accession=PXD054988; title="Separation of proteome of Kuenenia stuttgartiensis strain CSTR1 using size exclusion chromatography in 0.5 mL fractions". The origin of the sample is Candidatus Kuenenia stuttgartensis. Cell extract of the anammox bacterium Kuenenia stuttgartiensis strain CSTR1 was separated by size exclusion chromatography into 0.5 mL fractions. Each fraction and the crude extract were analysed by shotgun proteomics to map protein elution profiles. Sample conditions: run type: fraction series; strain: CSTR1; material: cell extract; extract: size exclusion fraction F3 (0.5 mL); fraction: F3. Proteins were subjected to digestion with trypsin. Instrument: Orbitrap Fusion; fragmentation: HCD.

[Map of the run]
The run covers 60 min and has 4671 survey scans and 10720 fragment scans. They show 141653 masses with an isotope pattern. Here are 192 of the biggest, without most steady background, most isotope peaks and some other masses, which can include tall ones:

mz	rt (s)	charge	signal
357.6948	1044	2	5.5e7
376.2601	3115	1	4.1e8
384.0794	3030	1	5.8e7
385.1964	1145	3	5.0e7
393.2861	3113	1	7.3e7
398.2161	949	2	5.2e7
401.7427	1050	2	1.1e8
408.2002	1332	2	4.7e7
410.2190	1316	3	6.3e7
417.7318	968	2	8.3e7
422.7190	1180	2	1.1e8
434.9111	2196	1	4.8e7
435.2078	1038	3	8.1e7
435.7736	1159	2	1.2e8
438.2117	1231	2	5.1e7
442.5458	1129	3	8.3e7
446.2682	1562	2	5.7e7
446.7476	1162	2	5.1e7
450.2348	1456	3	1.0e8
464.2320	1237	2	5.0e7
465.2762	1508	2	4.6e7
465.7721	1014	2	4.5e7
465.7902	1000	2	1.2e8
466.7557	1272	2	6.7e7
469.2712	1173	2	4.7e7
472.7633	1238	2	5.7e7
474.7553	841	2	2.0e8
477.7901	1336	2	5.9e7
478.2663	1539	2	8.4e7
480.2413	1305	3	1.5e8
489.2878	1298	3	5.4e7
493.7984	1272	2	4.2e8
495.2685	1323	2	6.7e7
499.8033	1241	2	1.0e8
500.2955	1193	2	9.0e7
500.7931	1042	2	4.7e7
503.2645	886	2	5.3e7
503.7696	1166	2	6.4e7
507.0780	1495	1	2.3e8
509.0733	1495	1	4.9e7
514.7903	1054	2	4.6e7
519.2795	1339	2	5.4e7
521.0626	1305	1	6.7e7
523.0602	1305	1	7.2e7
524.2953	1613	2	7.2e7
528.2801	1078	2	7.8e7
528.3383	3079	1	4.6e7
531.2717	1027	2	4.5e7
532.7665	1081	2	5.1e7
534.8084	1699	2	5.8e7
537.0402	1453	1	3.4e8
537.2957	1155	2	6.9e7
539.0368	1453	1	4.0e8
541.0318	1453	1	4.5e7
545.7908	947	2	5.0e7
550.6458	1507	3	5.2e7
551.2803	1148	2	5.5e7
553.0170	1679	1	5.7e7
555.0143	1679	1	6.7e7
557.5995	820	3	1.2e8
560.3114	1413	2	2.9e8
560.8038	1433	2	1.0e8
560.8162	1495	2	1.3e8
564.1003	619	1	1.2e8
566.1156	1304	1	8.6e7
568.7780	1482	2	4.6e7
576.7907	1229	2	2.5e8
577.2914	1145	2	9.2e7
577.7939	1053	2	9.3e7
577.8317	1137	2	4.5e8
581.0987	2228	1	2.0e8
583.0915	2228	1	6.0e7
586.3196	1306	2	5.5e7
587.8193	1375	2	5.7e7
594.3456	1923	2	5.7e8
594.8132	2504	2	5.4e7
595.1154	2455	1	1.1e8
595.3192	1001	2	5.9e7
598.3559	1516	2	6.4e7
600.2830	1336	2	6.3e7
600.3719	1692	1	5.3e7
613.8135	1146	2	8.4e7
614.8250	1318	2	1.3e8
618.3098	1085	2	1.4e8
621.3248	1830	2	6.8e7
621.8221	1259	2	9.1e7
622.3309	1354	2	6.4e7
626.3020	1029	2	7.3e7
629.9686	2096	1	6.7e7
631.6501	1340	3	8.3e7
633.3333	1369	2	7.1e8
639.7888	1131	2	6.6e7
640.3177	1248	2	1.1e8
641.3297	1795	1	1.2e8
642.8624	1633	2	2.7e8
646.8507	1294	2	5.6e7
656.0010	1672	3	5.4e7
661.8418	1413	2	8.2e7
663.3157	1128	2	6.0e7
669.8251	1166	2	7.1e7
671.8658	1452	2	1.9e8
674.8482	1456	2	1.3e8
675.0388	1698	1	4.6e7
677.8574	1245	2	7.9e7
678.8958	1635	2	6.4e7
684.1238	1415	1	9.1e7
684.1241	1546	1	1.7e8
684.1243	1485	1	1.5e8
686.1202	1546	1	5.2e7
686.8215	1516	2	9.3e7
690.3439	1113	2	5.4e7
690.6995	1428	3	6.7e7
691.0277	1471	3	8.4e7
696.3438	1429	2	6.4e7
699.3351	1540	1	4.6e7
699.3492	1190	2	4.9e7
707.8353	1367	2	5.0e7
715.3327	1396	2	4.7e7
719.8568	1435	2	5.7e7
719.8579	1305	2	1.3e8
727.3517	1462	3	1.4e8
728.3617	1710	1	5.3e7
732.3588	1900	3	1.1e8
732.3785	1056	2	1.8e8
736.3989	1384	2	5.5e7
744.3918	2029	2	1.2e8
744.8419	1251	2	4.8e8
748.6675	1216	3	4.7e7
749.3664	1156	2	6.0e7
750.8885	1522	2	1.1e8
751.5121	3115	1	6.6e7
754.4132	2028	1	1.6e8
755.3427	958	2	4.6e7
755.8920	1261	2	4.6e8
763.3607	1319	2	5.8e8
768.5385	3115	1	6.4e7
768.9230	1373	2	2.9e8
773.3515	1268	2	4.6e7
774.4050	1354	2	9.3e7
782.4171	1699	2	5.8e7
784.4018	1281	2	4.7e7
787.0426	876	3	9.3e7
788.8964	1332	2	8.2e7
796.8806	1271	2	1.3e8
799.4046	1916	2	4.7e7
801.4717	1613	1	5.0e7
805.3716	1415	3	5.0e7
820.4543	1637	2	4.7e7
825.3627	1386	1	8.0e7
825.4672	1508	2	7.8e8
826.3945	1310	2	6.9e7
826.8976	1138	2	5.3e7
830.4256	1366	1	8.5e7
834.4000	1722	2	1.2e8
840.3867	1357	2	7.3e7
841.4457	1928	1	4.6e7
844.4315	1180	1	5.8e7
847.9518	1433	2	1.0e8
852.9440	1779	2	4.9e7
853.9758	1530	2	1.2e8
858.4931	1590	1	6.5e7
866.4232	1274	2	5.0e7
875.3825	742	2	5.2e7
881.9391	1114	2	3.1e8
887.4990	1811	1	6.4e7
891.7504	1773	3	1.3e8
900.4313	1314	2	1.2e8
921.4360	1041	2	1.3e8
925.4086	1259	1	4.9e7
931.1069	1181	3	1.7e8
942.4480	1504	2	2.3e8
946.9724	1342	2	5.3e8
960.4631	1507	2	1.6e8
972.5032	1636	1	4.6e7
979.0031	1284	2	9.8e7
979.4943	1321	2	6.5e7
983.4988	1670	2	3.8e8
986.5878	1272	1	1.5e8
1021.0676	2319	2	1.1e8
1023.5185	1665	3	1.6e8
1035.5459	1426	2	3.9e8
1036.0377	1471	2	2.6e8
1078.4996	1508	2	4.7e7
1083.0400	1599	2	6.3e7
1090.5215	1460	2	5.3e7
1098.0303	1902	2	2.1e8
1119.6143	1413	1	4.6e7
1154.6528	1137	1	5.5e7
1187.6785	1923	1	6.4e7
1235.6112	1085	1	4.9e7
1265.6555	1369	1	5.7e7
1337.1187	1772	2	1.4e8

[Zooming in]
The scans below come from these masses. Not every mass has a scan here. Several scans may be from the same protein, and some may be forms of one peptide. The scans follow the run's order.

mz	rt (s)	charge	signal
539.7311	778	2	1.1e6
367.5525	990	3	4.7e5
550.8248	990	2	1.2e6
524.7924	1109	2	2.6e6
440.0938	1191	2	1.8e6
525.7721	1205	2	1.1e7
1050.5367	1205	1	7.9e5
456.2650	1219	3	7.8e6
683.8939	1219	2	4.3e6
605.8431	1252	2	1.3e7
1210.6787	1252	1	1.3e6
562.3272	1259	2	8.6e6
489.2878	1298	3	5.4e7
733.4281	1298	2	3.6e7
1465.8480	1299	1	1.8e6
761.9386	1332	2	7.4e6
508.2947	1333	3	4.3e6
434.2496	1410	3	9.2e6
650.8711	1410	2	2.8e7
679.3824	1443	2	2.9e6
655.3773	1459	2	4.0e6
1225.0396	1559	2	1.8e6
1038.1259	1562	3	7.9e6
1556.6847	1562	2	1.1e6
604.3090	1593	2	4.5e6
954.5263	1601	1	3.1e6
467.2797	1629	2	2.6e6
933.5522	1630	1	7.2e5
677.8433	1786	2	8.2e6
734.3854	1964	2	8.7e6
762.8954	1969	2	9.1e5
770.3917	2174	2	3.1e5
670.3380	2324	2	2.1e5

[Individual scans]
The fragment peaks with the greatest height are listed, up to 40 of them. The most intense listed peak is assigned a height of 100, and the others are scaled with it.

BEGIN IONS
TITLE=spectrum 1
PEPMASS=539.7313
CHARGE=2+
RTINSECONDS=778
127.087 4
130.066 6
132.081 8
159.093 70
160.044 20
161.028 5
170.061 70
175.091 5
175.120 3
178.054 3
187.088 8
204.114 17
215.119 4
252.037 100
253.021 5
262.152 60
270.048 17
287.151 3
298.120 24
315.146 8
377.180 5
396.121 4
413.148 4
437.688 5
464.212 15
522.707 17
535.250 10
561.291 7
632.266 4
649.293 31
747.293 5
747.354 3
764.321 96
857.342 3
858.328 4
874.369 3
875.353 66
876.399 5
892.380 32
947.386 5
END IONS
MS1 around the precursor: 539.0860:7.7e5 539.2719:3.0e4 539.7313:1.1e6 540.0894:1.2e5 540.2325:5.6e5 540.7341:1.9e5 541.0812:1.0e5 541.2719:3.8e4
Ions assigned:
y1 +R 175.120
y2 +S 262.152
y3 +D 377.180
y4 +S 464.212
y5 +A 535.250
y6 +N 649.293
y7 +D 764.321
y8 +Q 892.380
b2 +WQ 315.146
y6-NH3 632.266
y7-NH3 747.293
y8-H2O 874.369
y8-NH3 875.353
y8-H2O(2+) 437.688
b2-NH3 298.120
b3-NH3 413.148
a2 287.151
W immonium 159.093
Potential peptides:
1. WQDNASDSR | 99%

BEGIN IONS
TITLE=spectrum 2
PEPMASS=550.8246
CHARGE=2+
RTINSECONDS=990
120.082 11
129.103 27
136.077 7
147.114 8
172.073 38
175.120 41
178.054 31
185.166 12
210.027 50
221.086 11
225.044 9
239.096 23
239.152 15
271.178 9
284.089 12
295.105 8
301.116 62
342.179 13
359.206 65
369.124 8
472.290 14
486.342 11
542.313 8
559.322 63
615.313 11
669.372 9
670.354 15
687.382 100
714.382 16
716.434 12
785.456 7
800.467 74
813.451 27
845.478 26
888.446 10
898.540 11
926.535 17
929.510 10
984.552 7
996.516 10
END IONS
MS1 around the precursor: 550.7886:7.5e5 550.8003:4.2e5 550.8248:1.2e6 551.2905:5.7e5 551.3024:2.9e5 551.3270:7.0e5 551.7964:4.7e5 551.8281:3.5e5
Ions assigned:
y1 +R 175.120
y4 +VVI 486.342
y6 +TE 716.434
y7 +E 845.478
b5 615.313
b6 +V 714.382
b7 +V 813.451
b8 +I 926.535
y2-NH3 271.178
y8-NH3 984.552
b2-NH3 239.152
a7 785.456
a8 898.540
prec-NH3(2+) 542.313
Potential peptides:
1. VRETEVVIR | 99%

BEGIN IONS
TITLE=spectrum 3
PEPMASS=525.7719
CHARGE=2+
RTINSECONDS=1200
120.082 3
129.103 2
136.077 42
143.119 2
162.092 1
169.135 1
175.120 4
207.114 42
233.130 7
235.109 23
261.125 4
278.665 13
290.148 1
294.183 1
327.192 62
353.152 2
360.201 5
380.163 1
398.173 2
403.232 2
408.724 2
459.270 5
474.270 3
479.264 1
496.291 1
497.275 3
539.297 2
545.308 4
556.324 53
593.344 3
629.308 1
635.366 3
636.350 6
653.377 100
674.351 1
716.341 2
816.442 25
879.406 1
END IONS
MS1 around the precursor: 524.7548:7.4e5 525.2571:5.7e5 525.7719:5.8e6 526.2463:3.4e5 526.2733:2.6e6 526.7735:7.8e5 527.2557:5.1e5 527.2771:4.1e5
Ions assigned:
y1 +R 175.120
y3 +GQ 360.201
y4 +V 459.270
y5 +P 556.324
y5(2+) 278.665
y6 +P 653.377
y6(2+) 327.192
y7 +Y 816.442
y7(2+) 408.724
b2 +SF 235.109
b3 +Y 398.173
y5-NH3 539.297
y6-NH3 636.350
b3-H2O 380.163
a2 207.114
internal-YP-CO 233.130
internal-YP 261.125
internal-PPV 294.183
internal-PPVGQ 479.264
F immonium 120.082
Y immonium 136.077
Potential peptides:
1. SFYPPVGQR | 99%

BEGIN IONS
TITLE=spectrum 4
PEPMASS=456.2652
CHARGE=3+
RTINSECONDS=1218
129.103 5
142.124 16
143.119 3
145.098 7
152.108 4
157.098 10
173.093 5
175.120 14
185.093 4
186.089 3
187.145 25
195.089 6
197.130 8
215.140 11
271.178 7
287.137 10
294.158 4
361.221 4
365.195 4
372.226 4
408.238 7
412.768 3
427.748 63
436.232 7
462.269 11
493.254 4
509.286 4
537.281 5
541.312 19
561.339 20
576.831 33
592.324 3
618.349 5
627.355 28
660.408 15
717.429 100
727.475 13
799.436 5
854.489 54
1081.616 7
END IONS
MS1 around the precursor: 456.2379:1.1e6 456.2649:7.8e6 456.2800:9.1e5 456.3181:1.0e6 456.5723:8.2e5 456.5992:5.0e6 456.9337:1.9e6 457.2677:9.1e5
Ions assigned:
y1 +R 175.120
y3 +SV 361.221
y4 +T 462.269
y5 +V 561.339
y6 +V 660.408
y7 +G 717.429
y8 +H 854.489
y8(2+) 427.748
y11 +GGI 1081.616
y11(2+) 541.312
y12(2+) +A 576.831
y13(2+) +T 627.355
b2 +IT 215.140
y13-H2O(2+) 618.349
b2-H2O 197.130
a2 187.145
internal-GV-CO 129.103
internal-TA-CO 145.098
internal-GV 157.098
internal-TA 173.093
internal-AGG 186.089
internal-HG 195.089
internal-TAGG 287.137
internal-HGV 294.158
internal-GGIH 365.195
Potential peptides:
1. ITAGGIHGVVTSVR | 99%

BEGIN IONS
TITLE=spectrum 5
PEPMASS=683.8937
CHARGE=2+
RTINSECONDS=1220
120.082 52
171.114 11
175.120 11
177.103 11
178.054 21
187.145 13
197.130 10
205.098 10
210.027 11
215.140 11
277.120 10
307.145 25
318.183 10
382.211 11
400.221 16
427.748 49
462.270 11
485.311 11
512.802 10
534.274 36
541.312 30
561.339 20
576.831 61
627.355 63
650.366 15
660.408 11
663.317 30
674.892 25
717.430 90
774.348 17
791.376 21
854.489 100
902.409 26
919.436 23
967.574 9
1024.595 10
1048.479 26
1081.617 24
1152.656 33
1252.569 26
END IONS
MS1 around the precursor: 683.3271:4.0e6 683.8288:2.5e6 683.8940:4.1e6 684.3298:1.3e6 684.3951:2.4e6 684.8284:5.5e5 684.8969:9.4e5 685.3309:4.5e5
The same neutral mass as scan 4, at another charge and at about the same time. The peaks in common include that scan's y6, y7, y8, y8(2+), y11, y11(2+), y12(2+) and y13(2+).
Ions assigned:
y1 +R 175.120
y4 +TSV 462.270
y5 +V 561.339
y6 +V 660.408
y7 +G 717.430
y8 +H 854.489
y8(2+) 427.748
y9 +I 967.574
y10 +G 1024.595
y10(2+) 512.802
y11 +G 1081.617
y11(2+) 541.312
y12 +A 1152.656
y12(2+) 576.831
y13(2+) +T 627.355
b2 +IT 215.140
b5 +AGG 400.221
b7 +IH 650.366
b2-H2O 197.130
b5-H2O 382.211
a2 187.145
prec-H2O(2+) 674.892
internal-GI 171.114
Potential peptides:
1. ITAGGIHGVVTSVR | 99%

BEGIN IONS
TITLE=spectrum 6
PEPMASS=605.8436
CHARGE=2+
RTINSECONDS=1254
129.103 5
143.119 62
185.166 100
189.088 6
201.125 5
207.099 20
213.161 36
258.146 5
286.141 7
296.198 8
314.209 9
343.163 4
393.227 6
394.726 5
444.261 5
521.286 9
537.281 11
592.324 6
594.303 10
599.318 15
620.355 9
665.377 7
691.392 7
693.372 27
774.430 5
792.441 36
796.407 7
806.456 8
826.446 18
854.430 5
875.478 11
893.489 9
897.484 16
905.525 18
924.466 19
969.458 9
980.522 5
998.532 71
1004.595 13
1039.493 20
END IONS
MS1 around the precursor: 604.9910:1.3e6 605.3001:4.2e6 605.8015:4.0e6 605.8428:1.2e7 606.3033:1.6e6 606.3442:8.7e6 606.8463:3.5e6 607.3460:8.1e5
Ions assigned:
y2 +TS 207.099
y6 599.318
y9 +GGI 826.446
y10 +A 897.484
y11 +T 998.532
b2 +VI 213.161
b3 +T 314.209
b9 806.456
b10 +V 905.525
b11 +V 1004.595
y2-H2O 189.088
y11-H2O 980.522
b3-H2O 296.198
b9-H2O(2+) 394.726
b10-H2O(2+) 444.261
a2 185.166
internal-VT 201.125
internal-HGVV 393.227
Potential peptides:
1. VITAGGIHGVVTS | 99%

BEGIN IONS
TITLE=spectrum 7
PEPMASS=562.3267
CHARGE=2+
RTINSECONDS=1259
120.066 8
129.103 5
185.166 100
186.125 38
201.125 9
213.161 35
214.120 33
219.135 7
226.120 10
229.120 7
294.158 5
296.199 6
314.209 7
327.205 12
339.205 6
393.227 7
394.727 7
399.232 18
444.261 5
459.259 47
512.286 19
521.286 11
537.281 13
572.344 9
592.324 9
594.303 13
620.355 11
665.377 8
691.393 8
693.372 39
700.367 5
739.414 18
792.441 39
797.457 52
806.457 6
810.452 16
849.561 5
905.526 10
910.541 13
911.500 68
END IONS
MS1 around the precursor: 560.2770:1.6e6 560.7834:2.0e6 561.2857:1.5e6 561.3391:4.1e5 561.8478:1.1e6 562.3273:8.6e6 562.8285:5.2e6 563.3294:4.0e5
Compared with scan 6, this peptide measures about 87.03 Da lighter. The peaks in common include that scan's b2, b3, b9 and b10. Shifted by that mass: that scan's y2 to 120.066 (y1 here), y6 to 512.286 (y5 here), y9 to 739.414 (y8 here), y10 to 810.452 (y9 here), y11 to 911.500 (y10 here).
Ions assigned:
y1 +T 120.066
y2 +V 219.135
y5 +HGV 512.286
y8 +GGI 739.414
y9 +A 810.452
y10 +T 911.500
b2 +VI 213.161
b3 +T 314.209
b9 806.457
b10 +V 905.526
y2-H2O 201.125
y9-H2O 792.441
b3-H2O 296.199
b9-H2O(2+) 394.727
b10-H2O(2+) 444.261
a2 185.166
internal-HGV 294.158
internal-HGVV 393.227
Potential peptides:
1. VITAGGIHGVVT | 99%

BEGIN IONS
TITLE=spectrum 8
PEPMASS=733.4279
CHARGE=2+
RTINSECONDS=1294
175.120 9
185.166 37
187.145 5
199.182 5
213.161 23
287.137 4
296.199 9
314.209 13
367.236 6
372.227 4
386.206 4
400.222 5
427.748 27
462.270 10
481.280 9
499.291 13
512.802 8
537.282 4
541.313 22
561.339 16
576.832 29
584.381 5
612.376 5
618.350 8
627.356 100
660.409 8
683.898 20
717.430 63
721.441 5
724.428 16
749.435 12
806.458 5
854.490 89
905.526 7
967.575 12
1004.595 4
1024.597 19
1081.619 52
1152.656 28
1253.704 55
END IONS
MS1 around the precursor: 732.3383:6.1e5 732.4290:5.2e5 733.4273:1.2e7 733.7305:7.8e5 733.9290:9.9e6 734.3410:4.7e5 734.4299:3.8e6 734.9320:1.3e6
Relative to scan 4, the neutral mass is about 99.07 Da heavier. Recurring here: scan 4's y6, y7, y8, y8(2+), y11, y11(2+), y12(2+) and y13(2+). Moved by the same mass: scan 4's b2 to 314.209 (b3 here).
Ions assigned:
y1 +R 175.120
y4 +TSV 462.270
y5 +V 561.339
y6 +V 660.409
y7 +G 717.430
y8 +H 854.490
y8(2+) 427.748
y9 +I 967.575
y10 +G 1024.597
y10(2+) 512.802
y11 +G 1081.619
y11(2+) 541.313
y12 +A 1152.656
y12(2+) 576.832
y13 +T 1253.704
y13(2+) 627.356
y14(2+) +I 683.898
b2 +VI 213.161
b3 +T 314.209
b6 +AGG 499.291
b7 +I 612.376
b8 +H 749.435
b9 +G 806.458
b10 +V 905.526
b11 +V 1004.595
y13-H2O(2+) 618.350
b3-H2O 296.199
b4-H2O 367.236
b6-H2O 481.280
a2 185.166
a7 584.381
a8 721.441
prec-H2O(2+) 724.428
internal-TAGG 287.137
Potential peptides:
1. VITAGGIHGVVTSVR | 99%

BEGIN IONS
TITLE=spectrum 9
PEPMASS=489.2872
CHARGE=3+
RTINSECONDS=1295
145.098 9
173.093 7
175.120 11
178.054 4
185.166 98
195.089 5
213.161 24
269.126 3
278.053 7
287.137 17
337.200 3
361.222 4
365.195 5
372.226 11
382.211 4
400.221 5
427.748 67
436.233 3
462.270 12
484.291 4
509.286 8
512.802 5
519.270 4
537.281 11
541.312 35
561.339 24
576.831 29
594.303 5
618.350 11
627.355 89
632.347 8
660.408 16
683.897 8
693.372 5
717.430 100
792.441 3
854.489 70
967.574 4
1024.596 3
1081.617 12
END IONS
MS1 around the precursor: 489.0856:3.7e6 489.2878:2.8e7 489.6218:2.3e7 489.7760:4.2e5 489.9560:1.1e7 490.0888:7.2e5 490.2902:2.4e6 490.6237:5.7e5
Same neutral mass as scan 8, in a different charge state and at about the same time. Shared peaks include that scan's y9, y10, y10(2+), y11, y11(2+), y12(2+), y13(2+) and y14(2+).
Ions assigned:
y1 +R 175.120
y3 +SV 361.222
y4 +T 462.270
y5 +V 561.339
y6 +V 660.408
y7 +G 717.430
y8 +H 854.489
y8(2+) 427.748
y9 +I 967.574
y9(2+) 484.291
y10 +G 1024.596
y10(2+) 512.802
y11 +G 1081.617
y11(2+) 541.312
y12(2+) +A 576.831
y13(2+) +T 627.355
y14(2+) +I 683.897
b2 +VI 213.161
y13-H2O(2+) 618.350
a2 185.166
internal-TA-CO 145.098
internal-TA 173.093
internal-HG 195.089
internal-TAGG 287.137
internal-GGIH 365.195
Potential peptides:
1. VITAGGIHGVVTSVR | 99%

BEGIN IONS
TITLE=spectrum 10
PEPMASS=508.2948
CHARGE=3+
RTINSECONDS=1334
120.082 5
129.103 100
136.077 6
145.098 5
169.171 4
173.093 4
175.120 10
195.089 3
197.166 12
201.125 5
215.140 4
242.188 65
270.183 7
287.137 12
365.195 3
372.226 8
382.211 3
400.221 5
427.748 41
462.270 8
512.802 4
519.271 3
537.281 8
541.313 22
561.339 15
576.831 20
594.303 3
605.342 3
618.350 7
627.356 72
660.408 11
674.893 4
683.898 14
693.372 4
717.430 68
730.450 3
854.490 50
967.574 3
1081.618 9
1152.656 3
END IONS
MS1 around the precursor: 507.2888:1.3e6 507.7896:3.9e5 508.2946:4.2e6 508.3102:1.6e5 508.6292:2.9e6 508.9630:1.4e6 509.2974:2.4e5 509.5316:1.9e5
Relative to scan 8, this peptide measures about 57.02 Da heavier. The peaks in common include scan 8's y9, y10(2+), y11, y11(2+), y12, y12(2+), y13(2+) and y14(2+). Shifted by that mass: scan 8's b2 to 270.183.
Ions assigned:
y1 +R 175.120
y4 +TSV 462.270
y5 +V 561.339
y6 +V 660.408
y7 +G 717.430
y8 +H 854.490
y8(2+) 427.748
y9 +I 967.574
y10(2+) +G 512.802
y11 +G 1081.618
y11(2+) 541.313
y12 +A 1152.656
y12(2+) 576.831
y13(2+) +T 627.356
y14(2+) +I 683.898
b2 +(cam)-VI 270.183
b14(2+) 674.893
y13-H2O(2+) 618.350
a1 129.103
a2 242.188
internal-TA-CO 145.098
internal-TA 173.093
internal-HG 195.089
internal-VT 201.125
internal-IT 215.140
internal-TAGG 287.137
internal-GGIH 365.195
Potential peptides:
1. (cam)-VITAGGIHGVVTSVR | 85%

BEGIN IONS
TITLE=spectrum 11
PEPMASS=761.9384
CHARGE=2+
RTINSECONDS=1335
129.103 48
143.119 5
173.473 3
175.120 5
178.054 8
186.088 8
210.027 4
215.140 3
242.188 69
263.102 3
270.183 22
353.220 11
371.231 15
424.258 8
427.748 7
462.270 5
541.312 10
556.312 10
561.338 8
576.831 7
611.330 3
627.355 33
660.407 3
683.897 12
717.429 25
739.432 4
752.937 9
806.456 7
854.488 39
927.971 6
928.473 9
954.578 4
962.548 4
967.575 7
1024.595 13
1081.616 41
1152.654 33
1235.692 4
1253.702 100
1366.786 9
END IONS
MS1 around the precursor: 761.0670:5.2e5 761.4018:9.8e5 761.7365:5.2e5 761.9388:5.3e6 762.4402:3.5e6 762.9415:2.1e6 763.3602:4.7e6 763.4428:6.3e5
Same neutral mass as scan 10, at another charge and at about the same time. Shared peaks include that scan's y8(2+), y9, y11, y11(2+), y12, y12(2+), y13(2+) and y14(2+).
Ions assigned:
y1 +R 175.120
y4 +TSV 462.270
y5 +V 561.338
y6 +V 660.407
y7 +G 717.429
y8 +H 854.488
y8(2+) 427.748
y9 +I 967.575
y10 +G 1024.595
y11 +G 1081.616
y11(2+) 541.312
y12 +A 1152.654
y12(2+) 576.831
y13 +T 1253.702
y13(2+) 627.355
y14 +I 1366.786
y14(2+) 683.897
b2 +(cam)-VI 270.183
b3 +T 371.231
b6 +AGG 556.312
b8 +IH 806.456
b10 +GV 962.548
y13-H2O 1235.692
b3-H2O 353.220
b4-H2O 424.258
a1 129.103
a2 242.188
prec-H2O(2+) 752.937
internal-AGG 186.088
internal-IT 215.140
Potential peptides:
1. (cam)-VITAGGIHGVVTSVR | 70%

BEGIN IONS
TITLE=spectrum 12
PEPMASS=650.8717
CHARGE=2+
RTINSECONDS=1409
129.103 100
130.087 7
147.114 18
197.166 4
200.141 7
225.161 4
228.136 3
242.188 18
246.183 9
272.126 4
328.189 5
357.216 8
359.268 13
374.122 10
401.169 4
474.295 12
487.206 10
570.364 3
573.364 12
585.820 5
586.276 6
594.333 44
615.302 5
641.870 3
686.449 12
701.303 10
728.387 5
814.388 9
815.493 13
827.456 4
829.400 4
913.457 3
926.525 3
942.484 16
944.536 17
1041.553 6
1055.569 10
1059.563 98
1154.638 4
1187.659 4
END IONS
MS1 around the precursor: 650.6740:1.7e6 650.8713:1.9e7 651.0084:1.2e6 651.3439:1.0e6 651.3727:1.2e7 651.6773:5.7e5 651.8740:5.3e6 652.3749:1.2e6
Ions assigned:
y1 +K 147.114
y2 +V 246.183
y3 +L 359.268
y4 +D 474.295
y5 +V 573.364
y6 +I 686.449
y7 +E 815.493
y8 +E 944.536
y9 +D 1059.563
y10 +K 1187.659
y10(2+) 594.333
b2 +LK 242.188
b3 +D 357.216
b5 +EE 615.302
b6 +I 728.387
b7 +V 827.456
b8 +D 942.484
b9 +L 1055.569
b10 +V 1154.638
y1-H2O 129.103
y1-NH3 130.087
y8-H2O 926.525
y9-H2O 1041.553
y10-NH3(2+) 585.820
b2-NH3 225.161
prec-H2O(2+) 641.870
internal-IVD 328.189
internal-DEE 374.122
internal-DEEI 487.206
Potential peptides:
1. LKDEEIVDLVK | 99%

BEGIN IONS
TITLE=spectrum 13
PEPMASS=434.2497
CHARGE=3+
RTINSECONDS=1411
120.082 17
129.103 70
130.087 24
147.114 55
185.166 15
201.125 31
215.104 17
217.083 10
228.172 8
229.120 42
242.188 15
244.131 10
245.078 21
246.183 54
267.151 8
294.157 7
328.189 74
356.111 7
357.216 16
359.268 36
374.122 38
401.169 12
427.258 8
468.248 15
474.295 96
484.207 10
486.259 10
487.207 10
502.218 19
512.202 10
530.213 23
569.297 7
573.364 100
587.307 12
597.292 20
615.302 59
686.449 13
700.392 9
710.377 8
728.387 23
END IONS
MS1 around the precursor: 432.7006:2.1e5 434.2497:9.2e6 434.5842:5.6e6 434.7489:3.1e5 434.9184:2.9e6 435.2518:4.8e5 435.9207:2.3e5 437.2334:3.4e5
The same neutral mass as scan 12, in a different charge state and at about the same time. Recurring here: that scan's b5, b6, y1, y2, y3, y4, y5 and y6.
Ions assigned:
y1 +K 147.114
y2 +V 246.183
y3 +L 359.268
y4 +D 474.295
y5 +V 573.364
y6 +I 686.449
b2 +LK 242.188
b3 +D 357.216
b4 +E 486.259
b5 +E 615.302
b6 +I 728.387
y1-H2O 129.103
y1-NH3 130.087
y2-H2O 228.172
b4-H2O 468.248
b5-H2O 597.292
b6-H2O 710.377
a5 587.307
a6 700.392
internal-DL-CO 201.125
internal-VD 215.104
internal-DE-CO 217.083
internal-DL 229.120
internal-KD 244.131
internal-DE 245.078
internal-IVD 328.189
internal-DEE-H2O 356.111
internal-DEE 374.122
internal-VDLV 427.258
internal-DEEI 487.207
internal-KDEE 502.218
Potential peptides:
1. LKDEEIVDLVK | 99%

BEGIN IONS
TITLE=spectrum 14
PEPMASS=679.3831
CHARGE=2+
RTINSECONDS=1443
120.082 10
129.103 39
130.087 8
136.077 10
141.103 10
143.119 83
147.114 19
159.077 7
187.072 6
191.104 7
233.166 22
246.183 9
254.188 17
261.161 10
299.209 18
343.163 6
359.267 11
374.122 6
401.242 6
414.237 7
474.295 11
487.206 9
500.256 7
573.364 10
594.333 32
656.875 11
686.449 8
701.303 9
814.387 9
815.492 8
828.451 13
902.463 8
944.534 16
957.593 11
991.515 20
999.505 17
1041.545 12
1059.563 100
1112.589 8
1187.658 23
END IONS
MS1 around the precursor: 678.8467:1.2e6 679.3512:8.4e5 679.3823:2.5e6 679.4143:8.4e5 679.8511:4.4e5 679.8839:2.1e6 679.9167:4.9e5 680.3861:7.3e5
Compared with scan 12, this peptide measures about 57.02 Da heavier. Recurring here: scan 12's y4, y5, y6, y7, y8, y9, y10 and y10(2+). Moved by the same mass: that scan's b2 to 299.209, b3 to 414.237, b8 to 999.505, b9 to 1112.589.
Ions assigned:
y1 +K 147.114
y2 +V 246.183
y3 +L 359.267
y4 +D 474.295
y5 +V 573.364
y6 +I 686.449
y7 +E 815.492
y8 +E 944.534
y9 +D 1059.563
y10 +K 1187.658
y10(2+) 594.333
b2 +(cam)-LK 299.209
b3 +D 414.237
b8 999.505
b8(2+) 500.256
b9 +L 1112.589
y1-H2O 129.103
y1-NH3 130.087
y9-H2O 1041.545
a1 143.119
internal-DEE 374.122
internal-DEEI 487.206
Potential peptides:
1. (cam)-LKDEEIVDLVK | 80%

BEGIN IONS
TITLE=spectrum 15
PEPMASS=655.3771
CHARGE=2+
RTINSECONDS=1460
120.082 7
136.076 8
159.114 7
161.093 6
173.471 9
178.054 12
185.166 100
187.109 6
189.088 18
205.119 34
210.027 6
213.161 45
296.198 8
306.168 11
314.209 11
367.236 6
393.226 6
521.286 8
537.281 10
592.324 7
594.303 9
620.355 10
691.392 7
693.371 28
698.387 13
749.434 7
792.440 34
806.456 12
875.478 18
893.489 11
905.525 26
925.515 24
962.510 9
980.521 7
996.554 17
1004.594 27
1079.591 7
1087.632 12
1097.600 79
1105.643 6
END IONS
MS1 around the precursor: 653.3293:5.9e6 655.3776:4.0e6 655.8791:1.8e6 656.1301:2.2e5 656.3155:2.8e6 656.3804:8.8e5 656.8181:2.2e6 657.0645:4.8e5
Compared with scan 6, this peptide measures about 99.07 Da heavier. Recurring here: that scan's b2, b3, b9, b10 and b11. Shifted by that mass: that scan's y2 to 306.168 (y3 here), y6 to 698.387 (y7 here), y9 to 925.515 (y10 here), y10 to 996.554 (y11 here), y11 to 1097.600 (y12 here).
Ions assigned:
y2 +SV 205.119
y3 +T 306.168
y7 698.387
y10 +GGI 925.515
y11 +A 996.554
y12 +T 1097.600
b2 +VI 213.161
b3 +T 314.209
b8 749.434
b9 +G 806.456
b10 +V 905.525
b11 +V 1004.594
b12 +T 1105.643
y2-H2O 187.109
y12-H2O 1079.591
b3-H2O 296.198
b4-H2O 367.236
b12-H2O 1087.632
a2 185.166
internal-TS-CO 161.093
internal-TS 189.088
internal-HGVV 393.226
Potential peptides:
1. VITAGGIHGVVTSV | 99%

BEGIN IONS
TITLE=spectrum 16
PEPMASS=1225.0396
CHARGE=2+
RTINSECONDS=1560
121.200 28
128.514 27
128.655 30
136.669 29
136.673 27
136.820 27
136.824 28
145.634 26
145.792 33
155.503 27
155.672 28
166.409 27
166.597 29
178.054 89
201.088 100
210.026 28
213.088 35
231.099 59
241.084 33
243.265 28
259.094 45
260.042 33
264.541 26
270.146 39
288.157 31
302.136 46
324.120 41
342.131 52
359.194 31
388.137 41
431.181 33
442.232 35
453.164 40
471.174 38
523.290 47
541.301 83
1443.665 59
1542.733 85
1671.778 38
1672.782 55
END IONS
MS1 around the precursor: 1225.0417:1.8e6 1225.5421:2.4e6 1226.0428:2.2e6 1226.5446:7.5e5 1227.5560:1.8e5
Ions assigned:
b3 +SSI 288.157
b4 +A 359.194
b14 1443.665
b15 +V 1542.733
b16 +E 1671.778
y2-H2O 201.088
b3-H2O 270.146
b5-H2O 442.232
b6-H2O 541.301
internal-SDV 302.136
internal-EEE 388.137
internal-SDVE 431.181
b16 iso1 1672.782
Potential peptides:
1. SSIATVLETSHDSDVEEETEAEA | 60%

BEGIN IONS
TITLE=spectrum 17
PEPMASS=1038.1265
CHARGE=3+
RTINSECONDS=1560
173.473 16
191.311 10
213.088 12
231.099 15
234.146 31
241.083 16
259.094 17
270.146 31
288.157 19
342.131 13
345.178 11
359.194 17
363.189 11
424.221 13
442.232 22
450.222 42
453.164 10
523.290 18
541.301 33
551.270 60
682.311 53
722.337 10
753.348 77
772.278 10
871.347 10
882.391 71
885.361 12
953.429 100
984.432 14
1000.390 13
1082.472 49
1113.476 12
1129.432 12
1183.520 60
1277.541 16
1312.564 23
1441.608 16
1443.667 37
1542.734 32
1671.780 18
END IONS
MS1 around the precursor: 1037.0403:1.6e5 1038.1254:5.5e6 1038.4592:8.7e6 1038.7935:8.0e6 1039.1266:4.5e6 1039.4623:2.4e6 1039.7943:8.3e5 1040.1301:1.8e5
Ions assigned:
y2 +SK 234.146
y3 +E 363.189
y4 +S 450.222
y5 +T 551.270
y6 +M 682.311
y7 +A 753.348
y8 +E 882.391
y9 +A 953.429
y10 +E 1082.472
y11 +T 1183.520
y12 +E 1312.564
y13 +E 1441.608
y23(2+) 1277.541
b3 +SSI 288.157
b4 +A 359.194
b14 1443.667
b14(2+) 722.337
b15 +V 1542.734
b16 +E 1671.780
y3-H2O 345.178
b3-H2O 270.146
b5-H2O 442.232
b6-H2O 541.301
internal-ET-H2O 213.088
internal-ET 231.099
internal-EE-H2O 241.083
internal-EE 259.094
Potential peptides:
1. SSIATVLETSHDSDVEEETEAEAMTSESK | 99%

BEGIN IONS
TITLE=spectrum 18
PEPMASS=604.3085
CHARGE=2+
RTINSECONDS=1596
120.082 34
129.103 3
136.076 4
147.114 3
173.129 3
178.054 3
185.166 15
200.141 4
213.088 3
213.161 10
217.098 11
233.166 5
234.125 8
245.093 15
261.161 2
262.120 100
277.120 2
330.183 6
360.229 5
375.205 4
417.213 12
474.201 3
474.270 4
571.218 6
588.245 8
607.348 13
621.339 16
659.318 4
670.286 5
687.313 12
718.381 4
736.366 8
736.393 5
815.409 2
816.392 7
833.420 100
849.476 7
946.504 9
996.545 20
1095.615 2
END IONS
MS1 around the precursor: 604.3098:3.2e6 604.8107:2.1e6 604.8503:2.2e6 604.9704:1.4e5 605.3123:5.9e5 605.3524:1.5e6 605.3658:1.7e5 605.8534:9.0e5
Ions assigned:
y1 +K 147.114
y3 +NV 360.229
y4 +N 474.270
y5 +F 621.339
y6 +D 736.366
y7 +P 833.420
y7(2+) 417.213
y8 +I 946.504
b2 +FN 262.120
b3 +I 375.205
y1-H2O 129.103
y7-H2O 815.409
y7-NH3 816.392
b2-NH3 245.093
a2 234.125
internal-PD 213.088
internal-PDFN 474.201
internal-PDFNN 588.245
internal-PDFNNV 687.313
F immonium 120.082
Potential peptides:
1. FNIPDFNNVK | 99%

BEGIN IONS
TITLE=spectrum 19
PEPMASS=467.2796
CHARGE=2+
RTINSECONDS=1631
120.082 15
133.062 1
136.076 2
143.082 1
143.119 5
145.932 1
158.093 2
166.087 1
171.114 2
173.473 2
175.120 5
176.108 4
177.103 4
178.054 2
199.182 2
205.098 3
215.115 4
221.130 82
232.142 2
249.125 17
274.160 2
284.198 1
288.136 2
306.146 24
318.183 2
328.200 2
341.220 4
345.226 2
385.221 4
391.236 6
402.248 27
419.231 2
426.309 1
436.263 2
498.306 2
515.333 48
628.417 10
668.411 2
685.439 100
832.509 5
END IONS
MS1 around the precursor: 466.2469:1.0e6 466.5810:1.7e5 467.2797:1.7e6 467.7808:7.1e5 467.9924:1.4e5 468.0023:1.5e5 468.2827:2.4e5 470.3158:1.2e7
Ions assigned:
y1 +R 175.120
y2 +G 232.142
y3 +L 345.226
y4 +G 402.248
y5 +I 515.333
y6 +I 628.417
y7 +G 685.439
y8 +F 832.509
b2 +TF 249.125
b3 +G 306.146
b4 +I 419.231
y1-NH3 158.093
y2-NH3 215.115
y3-NH3 328.200
y4-NH3 385.221
y5-NH3 498.306
y7-NH3 668.411
b3-H2O 288.136
a2 221.130
a4 391.236
internal-GI-CO 143.119
internal-GI 171.114
internal-FG-CO 177.103
internal-FG 205.098
internal-GII 284.198
internal-FGI 318.183
internal-GIIG 341.220
F immonium 120.082
Potential peptides:
1. TFGIIGLGR | 99%

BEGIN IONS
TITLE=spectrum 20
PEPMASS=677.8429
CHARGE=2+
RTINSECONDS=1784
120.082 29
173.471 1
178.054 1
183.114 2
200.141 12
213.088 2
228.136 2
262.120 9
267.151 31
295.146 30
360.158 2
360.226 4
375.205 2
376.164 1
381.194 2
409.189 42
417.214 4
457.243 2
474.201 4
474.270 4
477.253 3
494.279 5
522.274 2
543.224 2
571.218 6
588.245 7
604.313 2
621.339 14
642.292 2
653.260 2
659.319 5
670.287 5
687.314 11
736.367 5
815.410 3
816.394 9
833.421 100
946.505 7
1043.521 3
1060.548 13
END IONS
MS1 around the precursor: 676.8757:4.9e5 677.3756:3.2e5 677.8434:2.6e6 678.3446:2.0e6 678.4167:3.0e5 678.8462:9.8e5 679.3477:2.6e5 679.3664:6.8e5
Compared with scan 18, this peptide measures about 147.07 Da heavier. Shared peaks include that scan's y3, y4, y5, y6, y7, y7(2+) and y8. Shifted by that mass: scan 18's b2 to 409.189 (b3 here), b3 to 522.274 (b4 here).
Ions assigned:
y3 +NVK 360.226
y4 +N 474.270
y5 +F 621.339
y6 +D 736.367
y7 +P 833.421
y7(2+) 417.214
y8 +I 946.505
y9 +N 1060.548
y10(2+) +F 604.313
b2 +FF 295.146
b3 +N 409.189
b4 +I 522.274
y4-NH3 457.243
y7-H2O 815.410
y7-NH3 816.394
y9-NH3 1043.521
a2 267.151
a3 381.194
a4 494.279
internal-NI-CO 200.141
internal-PD 213.088
internal-NI 228.136
internal-FN 262.120
internal-PDF 360.158
internal-FNI 375.205
internal-FNN 376.164
internal-PDFN 474.201
internal-PDFNN 588.245
internal-PDFNNV 687.314
F immonium 120.082
Potential peptides:
1. FFNIPDFNNVK | 99%

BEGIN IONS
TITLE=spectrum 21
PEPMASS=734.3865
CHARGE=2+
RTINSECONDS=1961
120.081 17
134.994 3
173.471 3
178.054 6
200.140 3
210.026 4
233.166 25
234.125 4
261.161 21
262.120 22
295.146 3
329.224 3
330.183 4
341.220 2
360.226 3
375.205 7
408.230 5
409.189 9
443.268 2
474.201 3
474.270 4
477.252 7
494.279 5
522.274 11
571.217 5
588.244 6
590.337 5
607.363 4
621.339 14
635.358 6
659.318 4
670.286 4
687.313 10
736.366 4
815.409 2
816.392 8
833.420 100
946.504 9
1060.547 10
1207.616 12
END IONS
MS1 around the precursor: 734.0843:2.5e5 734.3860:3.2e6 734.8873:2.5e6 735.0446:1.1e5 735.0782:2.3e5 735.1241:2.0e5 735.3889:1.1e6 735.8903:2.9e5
Compared with scan 20, the neutral mass is about 113.09 Da heavier. Shared peaks include that scan's y3, y4, y5, y6, y7, y8 and y9. Moved by the same mass: that scan's b2 to 408.230 (b3 here), b3 to 522.274 (b4 here), b4 to 635.358 (b5 here).
Ions assigned:
y3 +NVK 360.226
y4 +N 474.270
y5 +F 621.339
y6 +D 736.366
y7 +P 833.420
y8 +I 946.504
y9 +N 1060.547
y10 +F 1207.616
b2 +LF 261.161
b3 +F 408.230
b4 +N 522.274
b5 +I 635.358
y7-H2O 815.409
y7-NH3 816.392
a2 233.166
a4 494.279
a5 607.363
internal-FN-CO 234.125
internal-FN 262.120
internal-FF 295.146
internal-FNI 375.205
internal-FFN 409.189
internal-PDFN 474.201
internal-PDFNN 588.244
internal-PDFNNV 687.313
F immonium 120.081
Potential peptides:
1. LFFNIPDFNNVK | 99%

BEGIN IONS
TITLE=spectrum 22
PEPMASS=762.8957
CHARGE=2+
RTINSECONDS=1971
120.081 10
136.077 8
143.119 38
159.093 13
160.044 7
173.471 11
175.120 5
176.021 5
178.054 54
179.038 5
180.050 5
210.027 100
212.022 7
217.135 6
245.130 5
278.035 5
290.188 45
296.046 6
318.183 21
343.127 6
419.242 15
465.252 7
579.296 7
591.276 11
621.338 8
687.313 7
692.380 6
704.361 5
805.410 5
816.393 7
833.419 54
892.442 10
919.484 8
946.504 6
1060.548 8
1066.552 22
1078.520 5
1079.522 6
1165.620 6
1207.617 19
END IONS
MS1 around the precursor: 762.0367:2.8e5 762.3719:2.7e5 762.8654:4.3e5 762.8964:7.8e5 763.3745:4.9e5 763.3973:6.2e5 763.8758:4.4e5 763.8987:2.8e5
Ions assigned:
y5 621.338
y7 +PD 833.419
y8 +I 946.504
y9 +N 1060.548
y10 +F 1207.617
b2 +(cam)-LF 318.183
b3 +F 465.252
b4 +N 579.296
b5 +I 692.380
y7-NH3 816.393
a1 143.119
a2 290.188
internal-PDFNNV 687.313
F immonium 120.081
Potential peptides:
1. (cam)-LFFNIPDFNNVK | 35%

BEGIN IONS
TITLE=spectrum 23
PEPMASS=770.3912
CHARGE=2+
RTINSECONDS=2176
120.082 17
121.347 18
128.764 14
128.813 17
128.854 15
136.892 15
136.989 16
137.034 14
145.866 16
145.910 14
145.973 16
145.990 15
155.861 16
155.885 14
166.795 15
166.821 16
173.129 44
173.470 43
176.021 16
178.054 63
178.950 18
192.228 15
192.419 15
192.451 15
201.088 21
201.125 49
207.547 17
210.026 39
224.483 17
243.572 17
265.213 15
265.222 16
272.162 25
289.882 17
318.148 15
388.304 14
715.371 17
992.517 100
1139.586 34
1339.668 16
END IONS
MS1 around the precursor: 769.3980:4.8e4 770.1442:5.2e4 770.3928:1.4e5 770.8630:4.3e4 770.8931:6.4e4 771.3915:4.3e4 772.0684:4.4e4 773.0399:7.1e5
Ions assigned:
y8 992.517
y9 +F 1139.586
y11 +AE 1339.668
b2 +SL 201.125
b3 +A 272.162
a2 173.129
internal-PLEFLD 715.371
F immonium 120.082
Potential peptides:
1. SLAEFPLEFLDMK | 70%

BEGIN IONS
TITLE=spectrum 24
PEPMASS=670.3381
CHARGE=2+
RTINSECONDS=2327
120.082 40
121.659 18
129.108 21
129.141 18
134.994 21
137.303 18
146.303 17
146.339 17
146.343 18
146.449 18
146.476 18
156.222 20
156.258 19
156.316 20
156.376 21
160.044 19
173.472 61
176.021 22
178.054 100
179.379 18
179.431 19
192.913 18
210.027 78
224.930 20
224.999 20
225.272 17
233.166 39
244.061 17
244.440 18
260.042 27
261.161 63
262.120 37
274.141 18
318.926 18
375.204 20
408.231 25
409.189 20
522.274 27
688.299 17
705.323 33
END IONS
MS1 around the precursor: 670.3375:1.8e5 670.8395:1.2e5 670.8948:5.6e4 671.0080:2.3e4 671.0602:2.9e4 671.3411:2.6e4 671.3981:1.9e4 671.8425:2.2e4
Against scan 21, the neutral mass is about 128.10 Da lighter. The peaks in common include that scan's b2, b3 and b4. Moved by the same mass: scan 21's y7 to 705.323 (y6 here).
Ions assigned:
y6 705.323
b2 +LF 261.161
b3 +F 408.231
b4 +N 522.274
y6-NH3 688.299
a2 233.166
internal-FNI 375.204
internal-FFN 409.189
F immonium 120.082
Potential peptides:
1. LFFNIPDFNNV | 60%

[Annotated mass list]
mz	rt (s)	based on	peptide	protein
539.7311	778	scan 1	WQDNASDSR	petJ
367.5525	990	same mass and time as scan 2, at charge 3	VRETEVVIR	Sec translocon accessory complex subunit YajC (Q1Q040)
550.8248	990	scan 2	VRETEVVIR	Sec translocon accessory complex subunit YajC (Q1Q040)
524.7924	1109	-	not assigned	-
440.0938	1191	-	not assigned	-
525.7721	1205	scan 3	SFYPPVGQR	petJ
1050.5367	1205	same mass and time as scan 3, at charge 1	SFYPPVGQR	petJ
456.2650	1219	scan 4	ITAGGIHGVVTSVR	Sec translocon accessory complex subunit YajC (Q1Q040)
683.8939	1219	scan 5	ITAGGIHGVVTSVR	Sec translocon accessory complex subunit YajC (Q1Q040)
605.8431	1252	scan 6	VITAGGIHGVVTS	Sec translocon accessory complex subunit YajC (Q1Q040)
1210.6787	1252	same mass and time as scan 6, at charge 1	VITAGGIHGVVTS	Sec translocon accessory complex subunit YajC (Q1Q040)
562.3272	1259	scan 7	VITAGGIHGVVT	Sec translocon accessory complex subunit YajC (Q1Q040)
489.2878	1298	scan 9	VITAGGIHGVVTSVR	Sec translocon accessory complex subunit YajC (Q1Q040)
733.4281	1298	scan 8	VITAGGIHGVVTSVR	Sec translocon accessory complex subunit YajC (Q1Q040)
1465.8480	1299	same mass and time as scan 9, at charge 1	VITAGGIHGVVTSVR	Sec translocon accessory complex subunit YajC (Q1Q040)
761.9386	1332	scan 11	(cam)-VITAGGIHGVVTSVR (uncertain)	Sec translocon accessory complex subunit YajC (Q1Q040), if the peptide is right
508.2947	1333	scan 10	(cam)-VITAGGIHGVVTSVR	Sec translocon accessory complex subunit YajC (Q1Q040)
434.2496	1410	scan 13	LKDEEIVDLVK	petJ
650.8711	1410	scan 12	LKDEEIVDLVK	petJ
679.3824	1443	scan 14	(cam)-LKDEEIVDLVK (uncertain)	petJ, if the peptide is right
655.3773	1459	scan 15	VITAGGIHGVVTSV	Sec translocon accessory complex subunit YajC (Q1Q040)
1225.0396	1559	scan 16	SSIATVLETSHDSDVEEETEAEA (uncertain)	Sec translocon accessory complex subunit YajC (Q1Q040), if the peptide is right
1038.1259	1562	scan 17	SSIATVLETSHDSDVEEETEAEAMTSESK	Sec translocon accessory complex subunit YajC (Q1Q040)
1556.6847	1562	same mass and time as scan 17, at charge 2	SSIATVLETSHDSDVEEETEAEAMTSESK	Sec translocon accessory complex subunit YajC (Q1Q040)
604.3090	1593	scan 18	FNIPDFNNVK	petJ
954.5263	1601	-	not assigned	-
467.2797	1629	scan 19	TFGIIGLGR	serA
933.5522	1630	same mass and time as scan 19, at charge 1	TFGIIGLGR	serA
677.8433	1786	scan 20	FFNIPDFNNVK	petJ
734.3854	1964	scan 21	LFFNIPDFNNVK	petJ
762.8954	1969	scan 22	(cam)-LFFNIPDFNNVK (only a guess)	petJ, if the peptide is right
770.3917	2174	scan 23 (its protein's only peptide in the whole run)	SLAEFPLEFLDMK (uncertain)	Polymerase nucleotidyl transferase domain-containing protein (Q1PXI6), if the peptide is right (rests on one peptide)
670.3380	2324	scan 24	LFFNIPDFNNV (uncertain)	petJ, if the peptide is right

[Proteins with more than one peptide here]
- Scans 1, 3, 12, 13, 18, 20 and 21: 6 peptides of Putative cytochrome c6 (Soluble cytochrome f, cytochrome c553) (petJ, Q1Q7J0, Kuenenia stuttgartiensis). These scans cover residues 58-78, 97-107 and 112-120 of its 120 residues. Scans 14, 22 and 24 may belong here too.
- Scans 2, 4, 5, 6, 7, 8, 9, 10, 15 and 17: 7 peptides of Sec translocon accessory complex subunit YajC (KsCSTR_05340, Q1Q040, Kuenenia stuttgartiensis). These scans cover residues 57-78 and 92-120 of its 133 residues. Scans 11 and 16 may belong here too.